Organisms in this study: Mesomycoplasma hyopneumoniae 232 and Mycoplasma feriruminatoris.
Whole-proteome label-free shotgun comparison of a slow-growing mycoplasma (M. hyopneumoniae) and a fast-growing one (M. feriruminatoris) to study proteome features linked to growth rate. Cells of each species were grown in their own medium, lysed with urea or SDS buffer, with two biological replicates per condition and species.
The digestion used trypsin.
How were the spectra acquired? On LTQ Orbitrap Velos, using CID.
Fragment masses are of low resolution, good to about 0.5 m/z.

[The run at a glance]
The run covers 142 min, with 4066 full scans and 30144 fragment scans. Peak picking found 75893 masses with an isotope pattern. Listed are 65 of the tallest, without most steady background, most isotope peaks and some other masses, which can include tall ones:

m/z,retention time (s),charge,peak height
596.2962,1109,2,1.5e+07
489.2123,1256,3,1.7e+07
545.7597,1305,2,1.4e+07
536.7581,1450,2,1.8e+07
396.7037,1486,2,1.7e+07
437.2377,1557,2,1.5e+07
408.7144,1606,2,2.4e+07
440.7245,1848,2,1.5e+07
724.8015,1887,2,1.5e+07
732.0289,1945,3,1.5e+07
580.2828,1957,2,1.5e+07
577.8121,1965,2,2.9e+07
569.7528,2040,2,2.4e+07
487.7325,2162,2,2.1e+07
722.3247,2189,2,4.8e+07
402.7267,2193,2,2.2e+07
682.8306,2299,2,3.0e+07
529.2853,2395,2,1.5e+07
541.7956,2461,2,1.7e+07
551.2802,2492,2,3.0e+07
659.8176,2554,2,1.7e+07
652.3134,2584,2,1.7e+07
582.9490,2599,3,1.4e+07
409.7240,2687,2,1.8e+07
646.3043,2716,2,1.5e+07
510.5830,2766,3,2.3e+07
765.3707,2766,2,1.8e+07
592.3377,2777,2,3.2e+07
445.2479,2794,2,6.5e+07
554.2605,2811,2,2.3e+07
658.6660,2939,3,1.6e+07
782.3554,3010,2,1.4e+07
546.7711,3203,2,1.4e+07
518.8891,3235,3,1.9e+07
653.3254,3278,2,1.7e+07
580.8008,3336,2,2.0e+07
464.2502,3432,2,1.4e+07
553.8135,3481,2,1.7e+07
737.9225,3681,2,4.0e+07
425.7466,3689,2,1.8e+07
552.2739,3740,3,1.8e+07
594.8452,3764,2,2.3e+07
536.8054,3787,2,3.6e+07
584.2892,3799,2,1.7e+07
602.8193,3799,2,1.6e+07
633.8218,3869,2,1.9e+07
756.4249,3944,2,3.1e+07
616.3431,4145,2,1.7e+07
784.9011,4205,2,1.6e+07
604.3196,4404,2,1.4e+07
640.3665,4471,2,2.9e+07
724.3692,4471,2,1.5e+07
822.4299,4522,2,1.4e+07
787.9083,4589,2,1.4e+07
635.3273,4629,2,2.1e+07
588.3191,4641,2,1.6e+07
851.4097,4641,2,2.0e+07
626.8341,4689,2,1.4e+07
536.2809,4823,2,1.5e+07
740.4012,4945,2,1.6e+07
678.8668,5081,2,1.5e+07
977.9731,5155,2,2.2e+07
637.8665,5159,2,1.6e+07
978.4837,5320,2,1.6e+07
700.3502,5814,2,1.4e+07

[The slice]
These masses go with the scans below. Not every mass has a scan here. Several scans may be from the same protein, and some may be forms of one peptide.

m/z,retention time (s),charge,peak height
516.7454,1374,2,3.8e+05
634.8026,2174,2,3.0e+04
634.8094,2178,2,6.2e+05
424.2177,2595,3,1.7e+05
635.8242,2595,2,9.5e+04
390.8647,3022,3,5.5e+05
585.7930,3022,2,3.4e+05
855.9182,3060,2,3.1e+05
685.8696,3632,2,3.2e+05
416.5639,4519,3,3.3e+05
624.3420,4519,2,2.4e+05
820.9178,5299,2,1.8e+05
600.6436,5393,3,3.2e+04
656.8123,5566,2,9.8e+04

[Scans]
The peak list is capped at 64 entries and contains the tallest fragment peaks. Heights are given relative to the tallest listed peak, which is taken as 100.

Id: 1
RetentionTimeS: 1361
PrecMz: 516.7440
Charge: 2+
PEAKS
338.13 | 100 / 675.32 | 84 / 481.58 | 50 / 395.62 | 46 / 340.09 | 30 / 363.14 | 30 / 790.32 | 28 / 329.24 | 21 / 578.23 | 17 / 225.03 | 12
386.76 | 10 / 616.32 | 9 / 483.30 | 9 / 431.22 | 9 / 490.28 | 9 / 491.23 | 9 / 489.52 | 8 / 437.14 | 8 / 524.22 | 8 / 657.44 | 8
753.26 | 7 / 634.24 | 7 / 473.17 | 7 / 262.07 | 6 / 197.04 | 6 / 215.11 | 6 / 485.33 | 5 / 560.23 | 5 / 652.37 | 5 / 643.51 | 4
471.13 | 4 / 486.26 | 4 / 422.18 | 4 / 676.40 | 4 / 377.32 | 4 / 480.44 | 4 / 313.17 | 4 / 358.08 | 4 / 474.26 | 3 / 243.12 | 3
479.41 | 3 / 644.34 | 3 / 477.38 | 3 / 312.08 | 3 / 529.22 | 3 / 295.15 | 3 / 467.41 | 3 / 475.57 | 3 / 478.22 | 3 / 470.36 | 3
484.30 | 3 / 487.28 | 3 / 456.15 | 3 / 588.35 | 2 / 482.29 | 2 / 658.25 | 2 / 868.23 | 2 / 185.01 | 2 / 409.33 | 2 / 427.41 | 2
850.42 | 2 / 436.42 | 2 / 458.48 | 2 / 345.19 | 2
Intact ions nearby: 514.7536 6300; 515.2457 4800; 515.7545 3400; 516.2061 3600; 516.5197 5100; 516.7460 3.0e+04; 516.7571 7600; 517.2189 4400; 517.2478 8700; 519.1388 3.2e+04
Suggested sequence: ELDPSQTDK
P(correct): 98%
Protein: DUF31 domain-containing protein (mhp367, Q600T7, Mesomycoplasma hyopneumoniae)
What each peak is: a2 215.11, b2-H2O 225.03, b2 243.12, y2 262.07, y6-H2O 2+ 329.24, y6 2+ 338.13, b3-H2O 340.09, y3-H2O 345.19, b3 358.08, y3 363.14, y7-H2O 2+ 386.76, y7 2+ 395.62, b4-H2O 437.14, y4-H2O 473.17, y4 491.23, b5-H2O 524.22, y5-H2O 560.23, y5 578.23, y6 675.32, y6 isotope 676.40, b7-H2O 753.26, y7 790.32, b8-H2O 868.23

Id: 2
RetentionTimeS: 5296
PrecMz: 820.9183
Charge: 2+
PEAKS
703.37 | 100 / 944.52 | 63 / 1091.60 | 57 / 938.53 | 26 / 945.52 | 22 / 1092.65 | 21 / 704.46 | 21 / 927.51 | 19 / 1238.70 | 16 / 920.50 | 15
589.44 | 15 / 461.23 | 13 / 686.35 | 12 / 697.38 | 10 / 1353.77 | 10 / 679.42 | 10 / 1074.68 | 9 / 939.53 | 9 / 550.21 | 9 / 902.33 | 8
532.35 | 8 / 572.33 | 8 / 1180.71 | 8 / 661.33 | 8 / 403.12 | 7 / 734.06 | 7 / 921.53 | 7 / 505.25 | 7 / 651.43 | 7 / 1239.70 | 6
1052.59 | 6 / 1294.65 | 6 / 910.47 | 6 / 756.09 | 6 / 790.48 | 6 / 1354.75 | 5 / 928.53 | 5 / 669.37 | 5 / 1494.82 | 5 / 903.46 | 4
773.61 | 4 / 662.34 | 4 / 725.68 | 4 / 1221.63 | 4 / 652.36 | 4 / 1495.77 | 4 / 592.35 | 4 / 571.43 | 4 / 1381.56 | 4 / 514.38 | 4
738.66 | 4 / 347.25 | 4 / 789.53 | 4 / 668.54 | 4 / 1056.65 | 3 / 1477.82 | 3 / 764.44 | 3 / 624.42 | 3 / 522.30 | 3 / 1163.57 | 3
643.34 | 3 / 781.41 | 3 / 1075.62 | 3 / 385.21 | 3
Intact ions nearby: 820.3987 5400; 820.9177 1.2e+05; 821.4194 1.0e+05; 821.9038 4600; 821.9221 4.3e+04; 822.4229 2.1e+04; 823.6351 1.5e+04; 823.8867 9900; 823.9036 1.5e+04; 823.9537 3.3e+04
Suggested sequence: SSLDFFQINQNSLK
P(correct): 99%
Protein: DUF31 domain-containing protein (mhp367, Q600T7, Mesomycoplasma hyopneumoniae)
What each peak is: y3 347.25, b4-H2O 385.21, b4 403.12, y4 461.23, a5 522.30, b5-H2O 532.35, b5 550.21, y5-H2O 571.43, y5-NH3 572.33, y5 589.44, a6 669.37, b6-H2O 679.42, y6-NH3 686.35, b6 697.38, y6 703.37, y6 isotope 704.46, y12 2+ 734.06, a8 910.47, b8-H2O 920.50, y8-NH3 927.51, y8-NH3 isotope 928.53, b8 938.53, b8 isotope 939.53, y8 944.52, y8 isotope 945.52, b9 1052.59, y9-NH3 1074.68, y9-NH3 isotope 1075.62, y9 1091.60, y9 isotope 1092.65, b10-NH3 1163.57, b10 1180.71, y10-NH3 1221.63, y10 1238.70, y10 isotope 1239.70, b11 1294.65, y11 1353.77, y11 isotope 1354.75, b12 1381.56, b13-NH3 1477.82, b13 1494.82, b13 isotope 1495.77

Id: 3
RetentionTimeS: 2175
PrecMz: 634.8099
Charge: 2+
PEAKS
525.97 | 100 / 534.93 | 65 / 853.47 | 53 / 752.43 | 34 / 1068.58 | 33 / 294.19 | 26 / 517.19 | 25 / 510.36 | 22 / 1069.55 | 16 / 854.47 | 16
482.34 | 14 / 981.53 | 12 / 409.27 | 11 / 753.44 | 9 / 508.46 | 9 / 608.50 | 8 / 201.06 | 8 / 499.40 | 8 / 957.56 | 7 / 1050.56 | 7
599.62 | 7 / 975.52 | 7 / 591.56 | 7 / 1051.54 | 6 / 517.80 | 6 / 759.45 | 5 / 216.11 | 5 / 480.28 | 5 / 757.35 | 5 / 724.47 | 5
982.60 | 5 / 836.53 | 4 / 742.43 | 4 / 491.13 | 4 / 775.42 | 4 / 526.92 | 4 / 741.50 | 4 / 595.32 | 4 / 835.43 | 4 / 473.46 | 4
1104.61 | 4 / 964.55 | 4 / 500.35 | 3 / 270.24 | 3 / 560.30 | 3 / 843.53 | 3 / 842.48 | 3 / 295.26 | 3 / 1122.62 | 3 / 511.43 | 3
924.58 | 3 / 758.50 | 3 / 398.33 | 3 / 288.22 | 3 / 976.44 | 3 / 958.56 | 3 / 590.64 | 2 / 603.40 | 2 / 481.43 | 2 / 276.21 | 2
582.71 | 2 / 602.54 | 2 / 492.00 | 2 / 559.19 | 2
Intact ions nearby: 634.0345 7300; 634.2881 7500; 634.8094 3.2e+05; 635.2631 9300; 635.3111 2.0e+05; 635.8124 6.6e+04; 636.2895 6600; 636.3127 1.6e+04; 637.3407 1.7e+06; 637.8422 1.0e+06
Suggested sequence: SLSQTNQTDFK
P(correct): 99%
Protein: DUF31 domain-containing protein (mhp367, Q600T7, Mesomycoplasma hyopneumoniae)
What each peak is: b3-H2O 270.24, y2-H2O 276.21, b3 288.22, y2 294.19, b4-H2O 398.33, y3 409.27, y8-H2O 2+ 482.34, b5-H2O 499.40, y4 510.36, y4 isotope 511.43, b5 517.19, y9-H2O 2+ 525.97, y9 2+ 534.93, a6 603.40, b7-H2O 741.50, b7-NH3 742.43, y6 752.43, y6 isotope 753.44, b7 759.45, y7-H2O 835.43, y7-NH3 836.53, b8-H2O 842.48, b8-NH3 843.53, y7 853.47, y7 isotope 854.47, b9-H2O 957.56, y8-NH3 964.55, b9 975.52, b9 isotope 976.44, y8 981.53, y8 isotope 982.60, y9-H2O 1050.56, y9 1068.58, y9 isotope 1069.55, b10-H2O 1104.61, b10 1122.62

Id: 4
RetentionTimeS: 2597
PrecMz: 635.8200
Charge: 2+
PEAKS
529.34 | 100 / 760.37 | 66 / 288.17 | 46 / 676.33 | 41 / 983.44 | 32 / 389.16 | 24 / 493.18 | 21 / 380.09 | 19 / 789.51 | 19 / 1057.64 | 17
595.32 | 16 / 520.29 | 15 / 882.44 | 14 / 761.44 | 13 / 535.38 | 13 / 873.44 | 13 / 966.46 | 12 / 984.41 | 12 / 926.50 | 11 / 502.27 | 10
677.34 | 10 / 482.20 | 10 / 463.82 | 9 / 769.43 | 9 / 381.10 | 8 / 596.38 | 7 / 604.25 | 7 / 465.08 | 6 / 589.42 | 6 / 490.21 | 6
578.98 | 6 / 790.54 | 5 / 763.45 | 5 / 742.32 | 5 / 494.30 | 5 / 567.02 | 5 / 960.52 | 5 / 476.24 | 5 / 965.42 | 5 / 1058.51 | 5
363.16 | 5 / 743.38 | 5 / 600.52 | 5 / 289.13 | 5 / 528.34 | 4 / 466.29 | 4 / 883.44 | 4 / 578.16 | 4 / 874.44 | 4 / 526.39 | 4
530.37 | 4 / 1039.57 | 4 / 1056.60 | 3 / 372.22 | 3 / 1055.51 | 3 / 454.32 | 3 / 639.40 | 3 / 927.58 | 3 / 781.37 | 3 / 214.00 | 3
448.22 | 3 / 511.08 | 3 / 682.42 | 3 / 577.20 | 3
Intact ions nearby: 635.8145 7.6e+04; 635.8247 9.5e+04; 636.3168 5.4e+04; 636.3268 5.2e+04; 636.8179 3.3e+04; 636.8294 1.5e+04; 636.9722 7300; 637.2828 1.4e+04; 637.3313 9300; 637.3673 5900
Suggested sequence: NTEHISVSDIR
P(correct): 99%
Protein: DUF31 domain-containing protein (mhp367, Q600T7, Mesomycoplasma hyopneumoniae)
What each peak is: y2 288.17, y8 2+ 463.82, b4-NH3 465.08, b4 482.20, y4 490.21, y9 2+ 528.34, b5-H2O 577.20, b5-NH3 578.16, y5 589.42, b5 595.32, b5 isotope 596.38, y6 676.33, y6 isotope 677.34, b6 682.42, b7-H2O 763.45, b7 781.37, y7 789.51, y7 isotope 790.54, y8 926.50, y8 isotope 927.58, b9-H2O 965.42, b9-NH3 966.46, b9 983.44, b9 isotope 984.41, y9 1055.51

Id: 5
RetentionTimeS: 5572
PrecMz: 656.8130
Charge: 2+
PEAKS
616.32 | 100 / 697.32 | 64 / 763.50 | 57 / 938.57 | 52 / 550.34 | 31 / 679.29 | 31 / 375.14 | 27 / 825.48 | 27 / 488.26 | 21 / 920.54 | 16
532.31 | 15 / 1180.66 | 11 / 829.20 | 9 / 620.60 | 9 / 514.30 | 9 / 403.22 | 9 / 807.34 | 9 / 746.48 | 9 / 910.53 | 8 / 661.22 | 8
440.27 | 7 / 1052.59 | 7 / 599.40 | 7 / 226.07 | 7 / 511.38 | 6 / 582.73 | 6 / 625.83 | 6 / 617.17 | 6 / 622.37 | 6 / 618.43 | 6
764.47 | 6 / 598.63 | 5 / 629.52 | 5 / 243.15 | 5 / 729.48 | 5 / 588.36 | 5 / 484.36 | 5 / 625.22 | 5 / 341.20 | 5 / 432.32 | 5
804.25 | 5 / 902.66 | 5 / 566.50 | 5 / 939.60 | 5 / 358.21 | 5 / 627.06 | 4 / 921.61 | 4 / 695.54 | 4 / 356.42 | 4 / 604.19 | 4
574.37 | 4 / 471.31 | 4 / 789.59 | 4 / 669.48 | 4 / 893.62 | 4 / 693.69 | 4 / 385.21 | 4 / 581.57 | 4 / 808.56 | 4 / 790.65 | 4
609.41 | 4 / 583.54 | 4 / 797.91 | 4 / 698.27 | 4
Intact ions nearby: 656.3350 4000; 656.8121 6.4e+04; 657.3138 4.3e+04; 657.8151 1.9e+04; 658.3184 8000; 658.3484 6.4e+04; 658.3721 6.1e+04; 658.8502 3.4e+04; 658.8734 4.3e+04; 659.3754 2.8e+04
Compared with scan 2, the neutral mass is about 328.21 Da lighter. Recurring here: that scan's b4, b5, b6, b8, b9 and b10. Moved by the same mass: scan 2's y6 to 375.14 (y3 here), y8 to 616.32 (y5 here), y9 to 763.50 (y6 here), y10 to 910.53 (y7 here).
Suggested sequence: SSLDFFQINQN
P(correct): 99%
Protein: DUF31 domain-containing protein (mhp367, Q600T7, Mesomycoplasma hyopneumoniae)
What each peak is: y2-H2O 243.15, y3-NH3 358.21, y3 375.14, b4-H2O 385.21, b4 403.22, y4-NH3 471.31, y4 488.26, b5-H2O 532.31, b5 550.34, y5-NH3 599.40, y5 616.32, y5 isotope 617.17, b6-H2O 679.29, b6 697.32, b6 isotope 698.27, y6-NH3 746.48, y6 763.50, y6 isotope 764.47, b7-H2O 807.34, b7 825.48, y7 910.53, b8-H2O 920.54, b8 938.57, b8 isotope 939.60, b9 1052.59, b10 1180.66

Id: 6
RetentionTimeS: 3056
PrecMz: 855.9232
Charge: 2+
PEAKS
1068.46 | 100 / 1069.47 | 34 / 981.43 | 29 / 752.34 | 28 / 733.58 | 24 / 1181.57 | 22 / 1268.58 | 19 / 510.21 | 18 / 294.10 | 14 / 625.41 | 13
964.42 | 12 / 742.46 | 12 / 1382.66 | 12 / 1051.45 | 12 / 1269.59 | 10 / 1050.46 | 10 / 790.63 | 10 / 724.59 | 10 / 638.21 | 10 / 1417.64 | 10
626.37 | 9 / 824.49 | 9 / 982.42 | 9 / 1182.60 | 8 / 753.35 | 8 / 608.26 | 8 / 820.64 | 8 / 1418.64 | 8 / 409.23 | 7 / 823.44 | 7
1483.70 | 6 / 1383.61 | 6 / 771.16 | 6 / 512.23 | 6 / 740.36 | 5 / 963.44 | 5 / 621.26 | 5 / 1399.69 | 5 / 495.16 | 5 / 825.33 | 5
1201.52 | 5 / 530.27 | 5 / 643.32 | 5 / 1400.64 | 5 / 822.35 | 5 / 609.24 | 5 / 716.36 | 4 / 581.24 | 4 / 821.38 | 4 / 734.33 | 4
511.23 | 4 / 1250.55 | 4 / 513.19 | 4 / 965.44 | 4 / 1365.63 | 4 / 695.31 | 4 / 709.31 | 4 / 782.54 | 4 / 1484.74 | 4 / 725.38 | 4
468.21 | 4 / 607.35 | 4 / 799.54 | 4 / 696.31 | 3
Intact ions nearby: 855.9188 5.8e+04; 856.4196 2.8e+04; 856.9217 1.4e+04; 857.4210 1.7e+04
Relative to scan 3, the neutral mass is about 442.23 Da heavier. Shared peaks include that scan's y2, y3, y4, y6, y8 and y9. Shifted by that mass: scan 3's b7 to 1201.52 (b11 here), b9 to 1417.64 (b13 here).
Suggested sequence: INTNSLSQTNQTDFK
P(correct): 90%
Protein: DUF31 domain-containing protein (mhp367, Q600T7, Mesomycoplasma hyopneumoniae)
What each peak is: y2 294.10, y3 409.23, y4 510.21, y4 isotope 511.23, b5-H2O 512.23, b5 530.27, y5-NH3 621.26, b6-H2O 625.41, y5 638.21, b6 643.32, y13 2+ 742.46, y6 752.34, y6 isotope 753.35, y14 2+ 799.54, y8-H2O 963.44, y8-NH3 964.42, y8-NH3 isotope 965.44, y8 981.43, y8 isotope 982.42, y9-H2O 1050.46, y9-NH3 1051.45, y9 1068.46, y9 isotope 1069.47, y10 1181.57, y10 isotope 1182.60, b11 1201.52, y11-H2O 1250.55, y11 1268.58, y11 isotope 1269.59, y12-NH3 1365.63, y12 1382.66, y12 isotope 1383.61, b13-H2O 1399.69, b13 1417.64, b13 isotope 1418.64, y13 1483.70, y13 isotope 1484.74

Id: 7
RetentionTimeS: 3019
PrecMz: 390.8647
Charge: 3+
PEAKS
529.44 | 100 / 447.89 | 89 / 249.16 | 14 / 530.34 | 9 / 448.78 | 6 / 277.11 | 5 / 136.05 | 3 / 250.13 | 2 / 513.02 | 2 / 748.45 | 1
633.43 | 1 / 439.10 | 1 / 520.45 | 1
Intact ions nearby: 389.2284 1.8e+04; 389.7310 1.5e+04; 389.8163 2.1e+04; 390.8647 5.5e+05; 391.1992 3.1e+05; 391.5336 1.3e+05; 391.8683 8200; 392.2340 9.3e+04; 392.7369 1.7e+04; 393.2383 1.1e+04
Suggested sequence: IYDFDRVDK
P(correct): 90%
Protein: Mannnose-6 phosphate isomerase (pmi, Q600G3, Mesomycoplasma hyopneumoniae)
What each peak is: Y immonium 136.05, a2 249.16, b2 277.11, y7 2+ 447.89, y8 2+ 529.44

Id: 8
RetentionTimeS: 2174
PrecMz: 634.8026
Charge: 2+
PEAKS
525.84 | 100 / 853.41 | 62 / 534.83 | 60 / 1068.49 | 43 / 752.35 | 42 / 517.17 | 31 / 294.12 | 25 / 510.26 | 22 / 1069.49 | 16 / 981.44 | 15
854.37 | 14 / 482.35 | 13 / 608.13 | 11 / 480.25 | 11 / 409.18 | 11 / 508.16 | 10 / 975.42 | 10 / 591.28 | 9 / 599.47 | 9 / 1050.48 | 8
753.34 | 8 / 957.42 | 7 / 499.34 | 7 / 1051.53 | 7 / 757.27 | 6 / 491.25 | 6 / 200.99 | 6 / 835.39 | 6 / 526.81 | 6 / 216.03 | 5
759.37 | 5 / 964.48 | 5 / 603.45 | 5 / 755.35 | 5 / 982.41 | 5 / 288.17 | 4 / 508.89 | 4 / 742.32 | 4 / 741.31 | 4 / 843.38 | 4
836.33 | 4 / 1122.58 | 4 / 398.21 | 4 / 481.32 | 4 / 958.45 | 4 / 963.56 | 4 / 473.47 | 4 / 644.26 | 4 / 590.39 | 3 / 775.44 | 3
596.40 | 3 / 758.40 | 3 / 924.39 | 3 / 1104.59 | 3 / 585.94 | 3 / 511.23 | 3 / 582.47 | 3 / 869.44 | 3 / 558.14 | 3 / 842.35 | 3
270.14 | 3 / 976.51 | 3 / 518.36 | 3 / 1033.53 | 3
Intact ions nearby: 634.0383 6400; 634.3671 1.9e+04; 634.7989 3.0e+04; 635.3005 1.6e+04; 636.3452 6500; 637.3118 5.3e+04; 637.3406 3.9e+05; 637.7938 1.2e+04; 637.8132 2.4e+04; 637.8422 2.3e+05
Same precursor as scan 3 and at about the same time. The peaks in common include that scan's y2, y3, y4, y6, y7, y8, y9 and y9 2+.
Suggested sequence: SLSQTNQTDFK
P(correct): 90%
Protein: DUF31 domain-containing protein (mhp367, Q600T7, Mesomycoplasma hyopneumoniae)
What each peak is: b3-H2O 270.14, b3 288.17, y2 294.12, b4-H2O 398.21, y3 409.18, y8-H2O 2+ 482.35, y8 2+ 491.25, y4 510.26, y4 isotope 511.23, b5 517.17, b5 isotope 518.36, y9-H2O 2+ 525.84, y9 2+ 534.83, y10 2+ 591.28, b7-H2O 741.31, b7-NH3 742.32, y6 752.35, y6 isotope 753.34, b7 759.37, y7-H2O 835.39, b8-H2O 842.35, b8-NH3 843.38, y7 853.41, y7 isotope 854.37, b9-H2O 957.42, y8-NH3 964.48, b9 975.42, b9 isotope 976.51, y8 981.44, y8 isotope 982.41, y9-H2O 1050.48, y9 1068.49, y9 isotope 1069.49, b10 1122.58

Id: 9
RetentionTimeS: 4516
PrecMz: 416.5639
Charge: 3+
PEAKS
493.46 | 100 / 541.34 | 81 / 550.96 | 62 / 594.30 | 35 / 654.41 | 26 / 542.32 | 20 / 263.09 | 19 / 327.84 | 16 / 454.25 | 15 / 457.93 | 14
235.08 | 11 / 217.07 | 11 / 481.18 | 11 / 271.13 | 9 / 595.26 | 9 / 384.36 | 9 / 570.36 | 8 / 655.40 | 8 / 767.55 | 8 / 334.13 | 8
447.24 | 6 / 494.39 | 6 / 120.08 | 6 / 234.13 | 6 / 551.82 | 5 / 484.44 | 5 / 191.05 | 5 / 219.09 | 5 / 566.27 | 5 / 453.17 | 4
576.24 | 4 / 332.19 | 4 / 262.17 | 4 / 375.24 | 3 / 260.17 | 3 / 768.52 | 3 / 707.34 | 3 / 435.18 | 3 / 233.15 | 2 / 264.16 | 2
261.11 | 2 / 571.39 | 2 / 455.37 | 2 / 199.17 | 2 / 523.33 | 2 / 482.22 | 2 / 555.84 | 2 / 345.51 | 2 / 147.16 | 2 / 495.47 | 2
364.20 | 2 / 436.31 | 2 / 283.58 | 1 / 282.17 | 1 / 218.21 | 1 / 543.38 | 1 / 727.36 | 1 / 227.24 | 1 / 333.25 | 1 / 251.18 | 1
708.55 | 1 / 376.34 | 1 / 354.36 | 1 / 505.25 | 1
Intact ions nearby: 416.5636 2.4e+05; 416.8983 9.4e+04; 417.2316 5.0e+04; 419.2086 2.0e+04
Suggested sequence: FDAFIISGHLK
P(correct): 99%
Protein: Mannnose-6 phosphate isomerase (pmi, Q600G3, Mesomycoplasma hyopneumoniae)
What each peak is: y3 2+ 199.17, a2 235.08, y2 260.17, b2 263.09, y5 2+ 271.13, y6 2+ 327.84, b3 334.13, y7 2+ 384.36, a4 453.17, y4 454.25, y4 isotope 455.37, y8 2+ 457.93, b4 481.18, b4 isotope 482.22, y9 2+ 493.46, y5-H2O 523.33, y5 541.34, y5 isotope 542.32, y10 2+ 550.96, b5-H2O 576.24, b5 594.30, b5 isotope 595.26, y6 654.41, y6 isotope 655.40, b6 707.34, y7 767.55, y7 isotope 768.52

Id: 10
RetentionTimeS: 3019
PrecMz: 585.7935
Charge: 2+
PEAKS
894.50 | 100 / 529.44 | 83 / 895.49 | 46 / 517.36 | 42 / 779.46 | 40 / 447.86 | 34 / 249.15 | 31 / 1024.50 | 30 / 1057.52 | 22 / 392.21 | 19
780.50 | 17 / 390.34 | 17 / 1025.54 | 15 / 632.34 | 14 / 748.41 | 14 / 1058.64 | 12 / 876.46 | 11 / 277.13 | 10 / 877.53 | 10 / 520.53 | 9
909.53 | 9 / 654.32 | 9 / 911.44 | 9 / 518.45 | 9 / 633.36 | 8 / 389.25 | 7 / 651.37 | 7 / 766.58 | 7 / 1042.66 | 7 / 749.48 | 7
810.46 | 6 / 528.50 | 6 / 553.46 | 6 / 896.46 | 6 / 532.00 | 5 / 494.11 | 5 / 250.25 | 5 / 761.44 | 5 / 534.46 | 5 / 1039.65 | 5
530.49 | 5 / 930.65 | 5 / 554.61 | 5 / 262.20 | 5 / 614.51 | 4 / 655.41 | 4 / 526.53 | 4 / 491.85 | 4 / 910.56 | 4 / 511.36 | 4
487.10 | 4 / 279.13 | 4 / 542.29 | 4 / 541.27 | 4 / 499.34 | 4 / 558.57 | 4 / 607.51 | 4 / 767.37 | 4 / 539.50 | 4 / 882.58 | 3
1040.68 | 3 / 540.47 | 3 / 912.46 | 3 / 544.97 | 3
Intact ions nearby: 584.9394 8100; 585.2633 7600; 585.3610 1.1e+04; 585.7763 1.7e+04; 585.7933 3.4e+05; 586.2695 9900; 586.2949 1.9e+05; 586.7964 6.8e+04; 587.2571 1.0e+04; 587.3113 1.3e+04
Same neutral mass as scan 7, at another charge and at about the same time. The peaks in common include scan 7's b2, y7 2+ and y8 2+.
Suggested sequence: IYDFDRVDK
P(correct): 99%
Protein: Mannnose-6 phosphate isomerase (pmi, Q600G3, Mesomycoplasma hyopneumoniae)
What each peak is: a2 249.15, y2 262.20, b2 277.13, y6 2+ 390.34, b3 392.21, y7 2+ 447.86, y4-H2O 499.34, y4 517.36, y4 isotope 518.45, y8-H2O 2+ 520.53, y8 2+ 529.44, y5 632.34, b5 654.32, b5 isotope 655.41, y6-H2O 761.44, y6 779.46, y6 isotope 780.50, b6 810.46, y7-H2O 876.46, y7 894.50, y7 isotope 895.49, b7 909.53, b7 isotope 910.56, b8 1024.50, b8 isotope 1025.54, y8 1057.52, y8 isotope 1058.64

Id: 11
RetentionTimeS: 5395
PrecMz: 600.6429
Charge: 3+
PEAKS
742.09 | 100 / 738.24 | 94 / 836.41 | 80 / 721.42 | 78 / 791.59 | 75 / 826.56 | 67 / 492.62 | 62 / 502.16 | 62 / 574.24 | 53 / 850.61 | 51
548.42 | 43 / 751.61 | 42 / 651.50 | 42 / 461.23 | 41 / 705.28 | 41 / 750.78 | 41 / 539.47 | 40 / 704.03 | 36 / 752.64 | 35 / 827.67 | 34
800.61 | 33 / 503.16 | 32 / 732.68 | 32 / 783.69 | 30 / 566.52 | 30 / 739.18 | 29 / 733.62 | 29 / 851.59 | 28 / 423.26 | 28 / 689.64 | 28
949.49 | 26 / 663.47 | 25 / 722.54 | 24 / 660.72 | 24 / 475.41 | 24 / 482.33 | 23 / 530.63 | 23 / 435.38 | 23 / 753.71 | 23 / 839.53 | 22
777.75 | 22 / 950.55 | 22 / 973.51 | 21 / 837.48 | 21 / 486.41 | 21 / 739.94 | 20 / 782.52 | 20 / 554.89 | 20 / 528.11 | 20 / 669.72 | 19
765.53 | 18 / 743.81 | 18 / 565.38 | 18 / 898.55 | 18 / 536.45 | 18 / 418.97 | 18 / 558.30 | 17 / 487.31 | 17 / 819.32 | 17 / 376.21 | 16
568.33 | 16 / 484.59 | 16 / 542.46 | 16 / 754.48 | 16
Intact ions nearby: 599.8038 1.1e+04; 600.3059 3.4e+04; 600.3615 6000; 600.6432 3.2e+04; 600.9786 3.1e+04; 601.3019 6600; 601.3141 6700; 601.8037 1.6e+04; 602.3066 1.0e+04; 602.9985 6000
Suggested sequence: SLVYEIQQTSDLTFR
P(correct): 50%
Could also be: SLVYEIQQTSDITFR, 50%
These differ only by I and L, which have the same mass.
Protein: Mannnose-6 phosphate isomerase (pmi, Q600G3, Mesomycoplasma hyopneumoniae)
What each peak is (first sequence): y3 423.26, y9 2+ 548.42, y5 651.50, b6 705.28, y6 738.24, y6 isotope 739.18, y12 2+ 750.78, y13 2+ 800.61, y7 839.53

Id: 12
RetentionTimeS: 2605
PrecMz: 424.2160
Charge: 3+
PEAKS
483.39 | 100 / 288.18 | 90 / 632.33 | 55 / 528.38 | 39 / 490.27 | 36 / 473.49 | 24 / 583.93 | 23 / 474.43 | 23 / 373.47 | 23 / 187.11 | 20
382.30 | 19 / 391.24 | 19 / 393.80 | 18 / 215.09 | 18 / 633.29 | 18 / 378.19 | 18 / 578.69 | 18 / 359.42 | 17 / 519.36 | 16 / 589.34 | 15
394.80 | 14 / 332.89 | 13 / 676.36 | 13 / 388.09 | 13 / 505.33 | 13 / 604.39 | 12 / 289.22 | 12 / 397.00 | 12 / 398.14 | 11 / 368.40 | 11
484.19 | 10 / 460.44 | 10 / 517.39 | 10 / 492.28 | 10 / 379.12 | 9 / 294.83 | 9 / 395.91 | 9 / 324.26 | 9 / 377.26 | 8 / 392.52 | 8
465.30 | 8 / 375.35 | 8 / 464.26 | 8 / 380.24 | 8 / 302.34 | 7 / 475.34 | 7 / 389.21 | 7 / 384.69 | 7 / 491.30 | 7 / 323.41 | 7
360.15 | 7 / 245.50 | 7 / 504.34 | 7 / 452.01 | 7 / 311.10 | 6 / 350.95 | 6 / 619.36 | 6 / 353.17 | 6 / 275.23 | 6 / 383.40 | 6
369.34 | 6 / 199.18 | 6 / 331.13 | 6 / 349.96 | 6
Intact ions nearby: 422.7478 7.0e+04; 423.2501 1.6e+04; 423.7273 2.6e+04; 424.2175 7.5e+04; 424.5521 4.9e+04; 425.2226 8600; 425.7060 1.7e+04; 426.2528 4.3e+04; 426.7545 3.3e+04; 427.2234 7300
The same neutral mass as scan 4, at another charge and at about the same time. Shared peaks include that scan's y2, y4, y5, y6 and y9 2+.
Suggested sequence: NTEHISVSDIR
P(correct): 95%
Protein: DUF31 domain-containing protein (mhp367, Q600T7, Mesomycoplasma hyopneumoniae)
What each peak is: y2 288.18, b7 2+ 391.24, b9-H2O 2+ 483.39, y4 490.27, y4 isotope 491.30, b9 2+ 492.28, y9 2+ 528.38, y5 589.34, y6 676.36

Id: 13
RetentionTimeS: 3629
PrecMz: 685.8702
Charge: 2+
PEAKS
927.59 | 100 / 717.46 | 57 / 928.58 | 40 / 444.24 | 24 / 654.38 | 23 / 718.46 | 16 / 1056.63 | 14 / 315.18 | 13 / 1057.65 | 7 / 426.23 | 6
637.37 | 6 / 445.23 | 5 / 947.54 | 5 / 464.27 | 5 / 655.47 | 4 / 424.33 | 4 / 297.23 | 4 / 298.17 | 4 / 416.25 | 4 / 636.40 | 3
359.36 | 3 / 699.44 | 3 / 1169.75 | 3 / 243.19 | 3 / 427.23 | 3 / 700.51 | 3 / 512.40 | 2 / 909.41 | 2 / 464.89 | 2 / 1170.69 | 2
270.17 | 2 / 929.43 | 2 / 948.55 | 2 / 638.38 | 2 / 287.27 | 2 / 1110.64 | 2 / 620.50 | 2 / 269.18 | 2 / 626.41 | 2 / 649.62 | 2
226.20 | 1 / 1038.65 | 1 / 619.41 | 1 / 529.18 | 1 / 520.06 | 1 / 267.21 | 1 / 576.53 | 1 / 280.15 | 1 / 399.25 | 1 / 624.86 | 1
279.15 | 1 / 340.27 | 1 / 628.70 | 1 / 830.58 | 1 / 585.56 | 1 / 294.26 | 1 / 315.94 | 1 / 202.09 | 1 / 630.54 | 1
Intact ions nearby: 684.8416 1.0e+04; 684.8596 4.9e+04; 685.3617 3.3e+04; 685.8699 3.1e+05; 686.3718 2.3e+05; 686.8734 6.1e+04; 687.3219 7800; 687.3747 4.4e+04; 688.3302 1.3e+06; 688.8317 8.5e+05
Suggested sequence: NSLEPIPPVYNK
P(correct): 99%
Protein: DUF31 domain-containing protein (mhp367, Q600T7, Mesomycoplasma hyopneumoniae)
What each peak is: y2-H2O 243.19, b3-H2O 297.23, b3 315.18, y6 2+ 359.36, a4 416.25, y3 424.33, b4-H2O 426.23, b4 444.24, b4 isotope 445.23, y8 2+ 464.27, b6-H2O 636.40, b6-NH3 637.37, b6-NH3 isotope 638.38, b6 654.38, b6 isotope 655.47, y6-H2O 699.44, y6 717.46, y6 isotope 718.46, y8 927.59, y8 isotope 928.58, b9 947.54, b9 isotope 948.55, y9 1056.63, y9 isotope 1057.65, b10 1110.64, y10 1169.75, y10 isotope 1170.69

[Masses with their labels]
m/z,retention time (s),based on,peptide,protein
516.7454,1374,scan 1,ELDPSQTDK,mhp367
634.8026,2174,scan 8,SLSQTNQTDFK,mhp367
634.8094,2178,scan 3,SLSQTNQTDFK,mhp367
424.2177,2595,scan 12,NTEHISVSDIR,mhp367
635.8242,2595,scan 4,NTEHISVSDIR,mhp367
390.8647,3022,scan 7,IYDFDRVDK,pmi
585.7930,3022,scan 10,IYDFDRVDK,pmi
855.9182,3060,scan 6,INTNSLSQTNQTDFK,mhp367
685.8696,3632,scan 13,NSLEPIPPVYNK,mhp367
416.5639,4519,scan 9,FDAFIISGHLK,pmi
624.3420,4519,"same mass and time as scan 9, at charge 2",FDAFIISGHLK,pmi
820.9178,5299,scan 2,SSLDFFQINQNSLK,mhp367
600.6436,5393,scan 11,SLVYEIQQTSDLTFR (I or L uncertain),pmi
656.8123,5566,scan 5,SSLDFFQINQN,mhp367

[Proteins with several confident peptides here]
- Scans 1, 2, 3, 4, 5, 6, 8, 12 and 13: 7 peptides of DUF31 domain-containing protein (mhp367, Q600T7, Mesomycoplasma hyopneumoniae). These scans cover residues 74-123 and 156-166 of its 524 residues.
- Scans 7, 9, 10 and 11: 3 peptides of Mannnose-6 phosphate isomerase (pmi, Q600G3, Mesomycoplasma hyopneumoniae). These scans cover residues 176-199 and 282-292 of its 310 residues.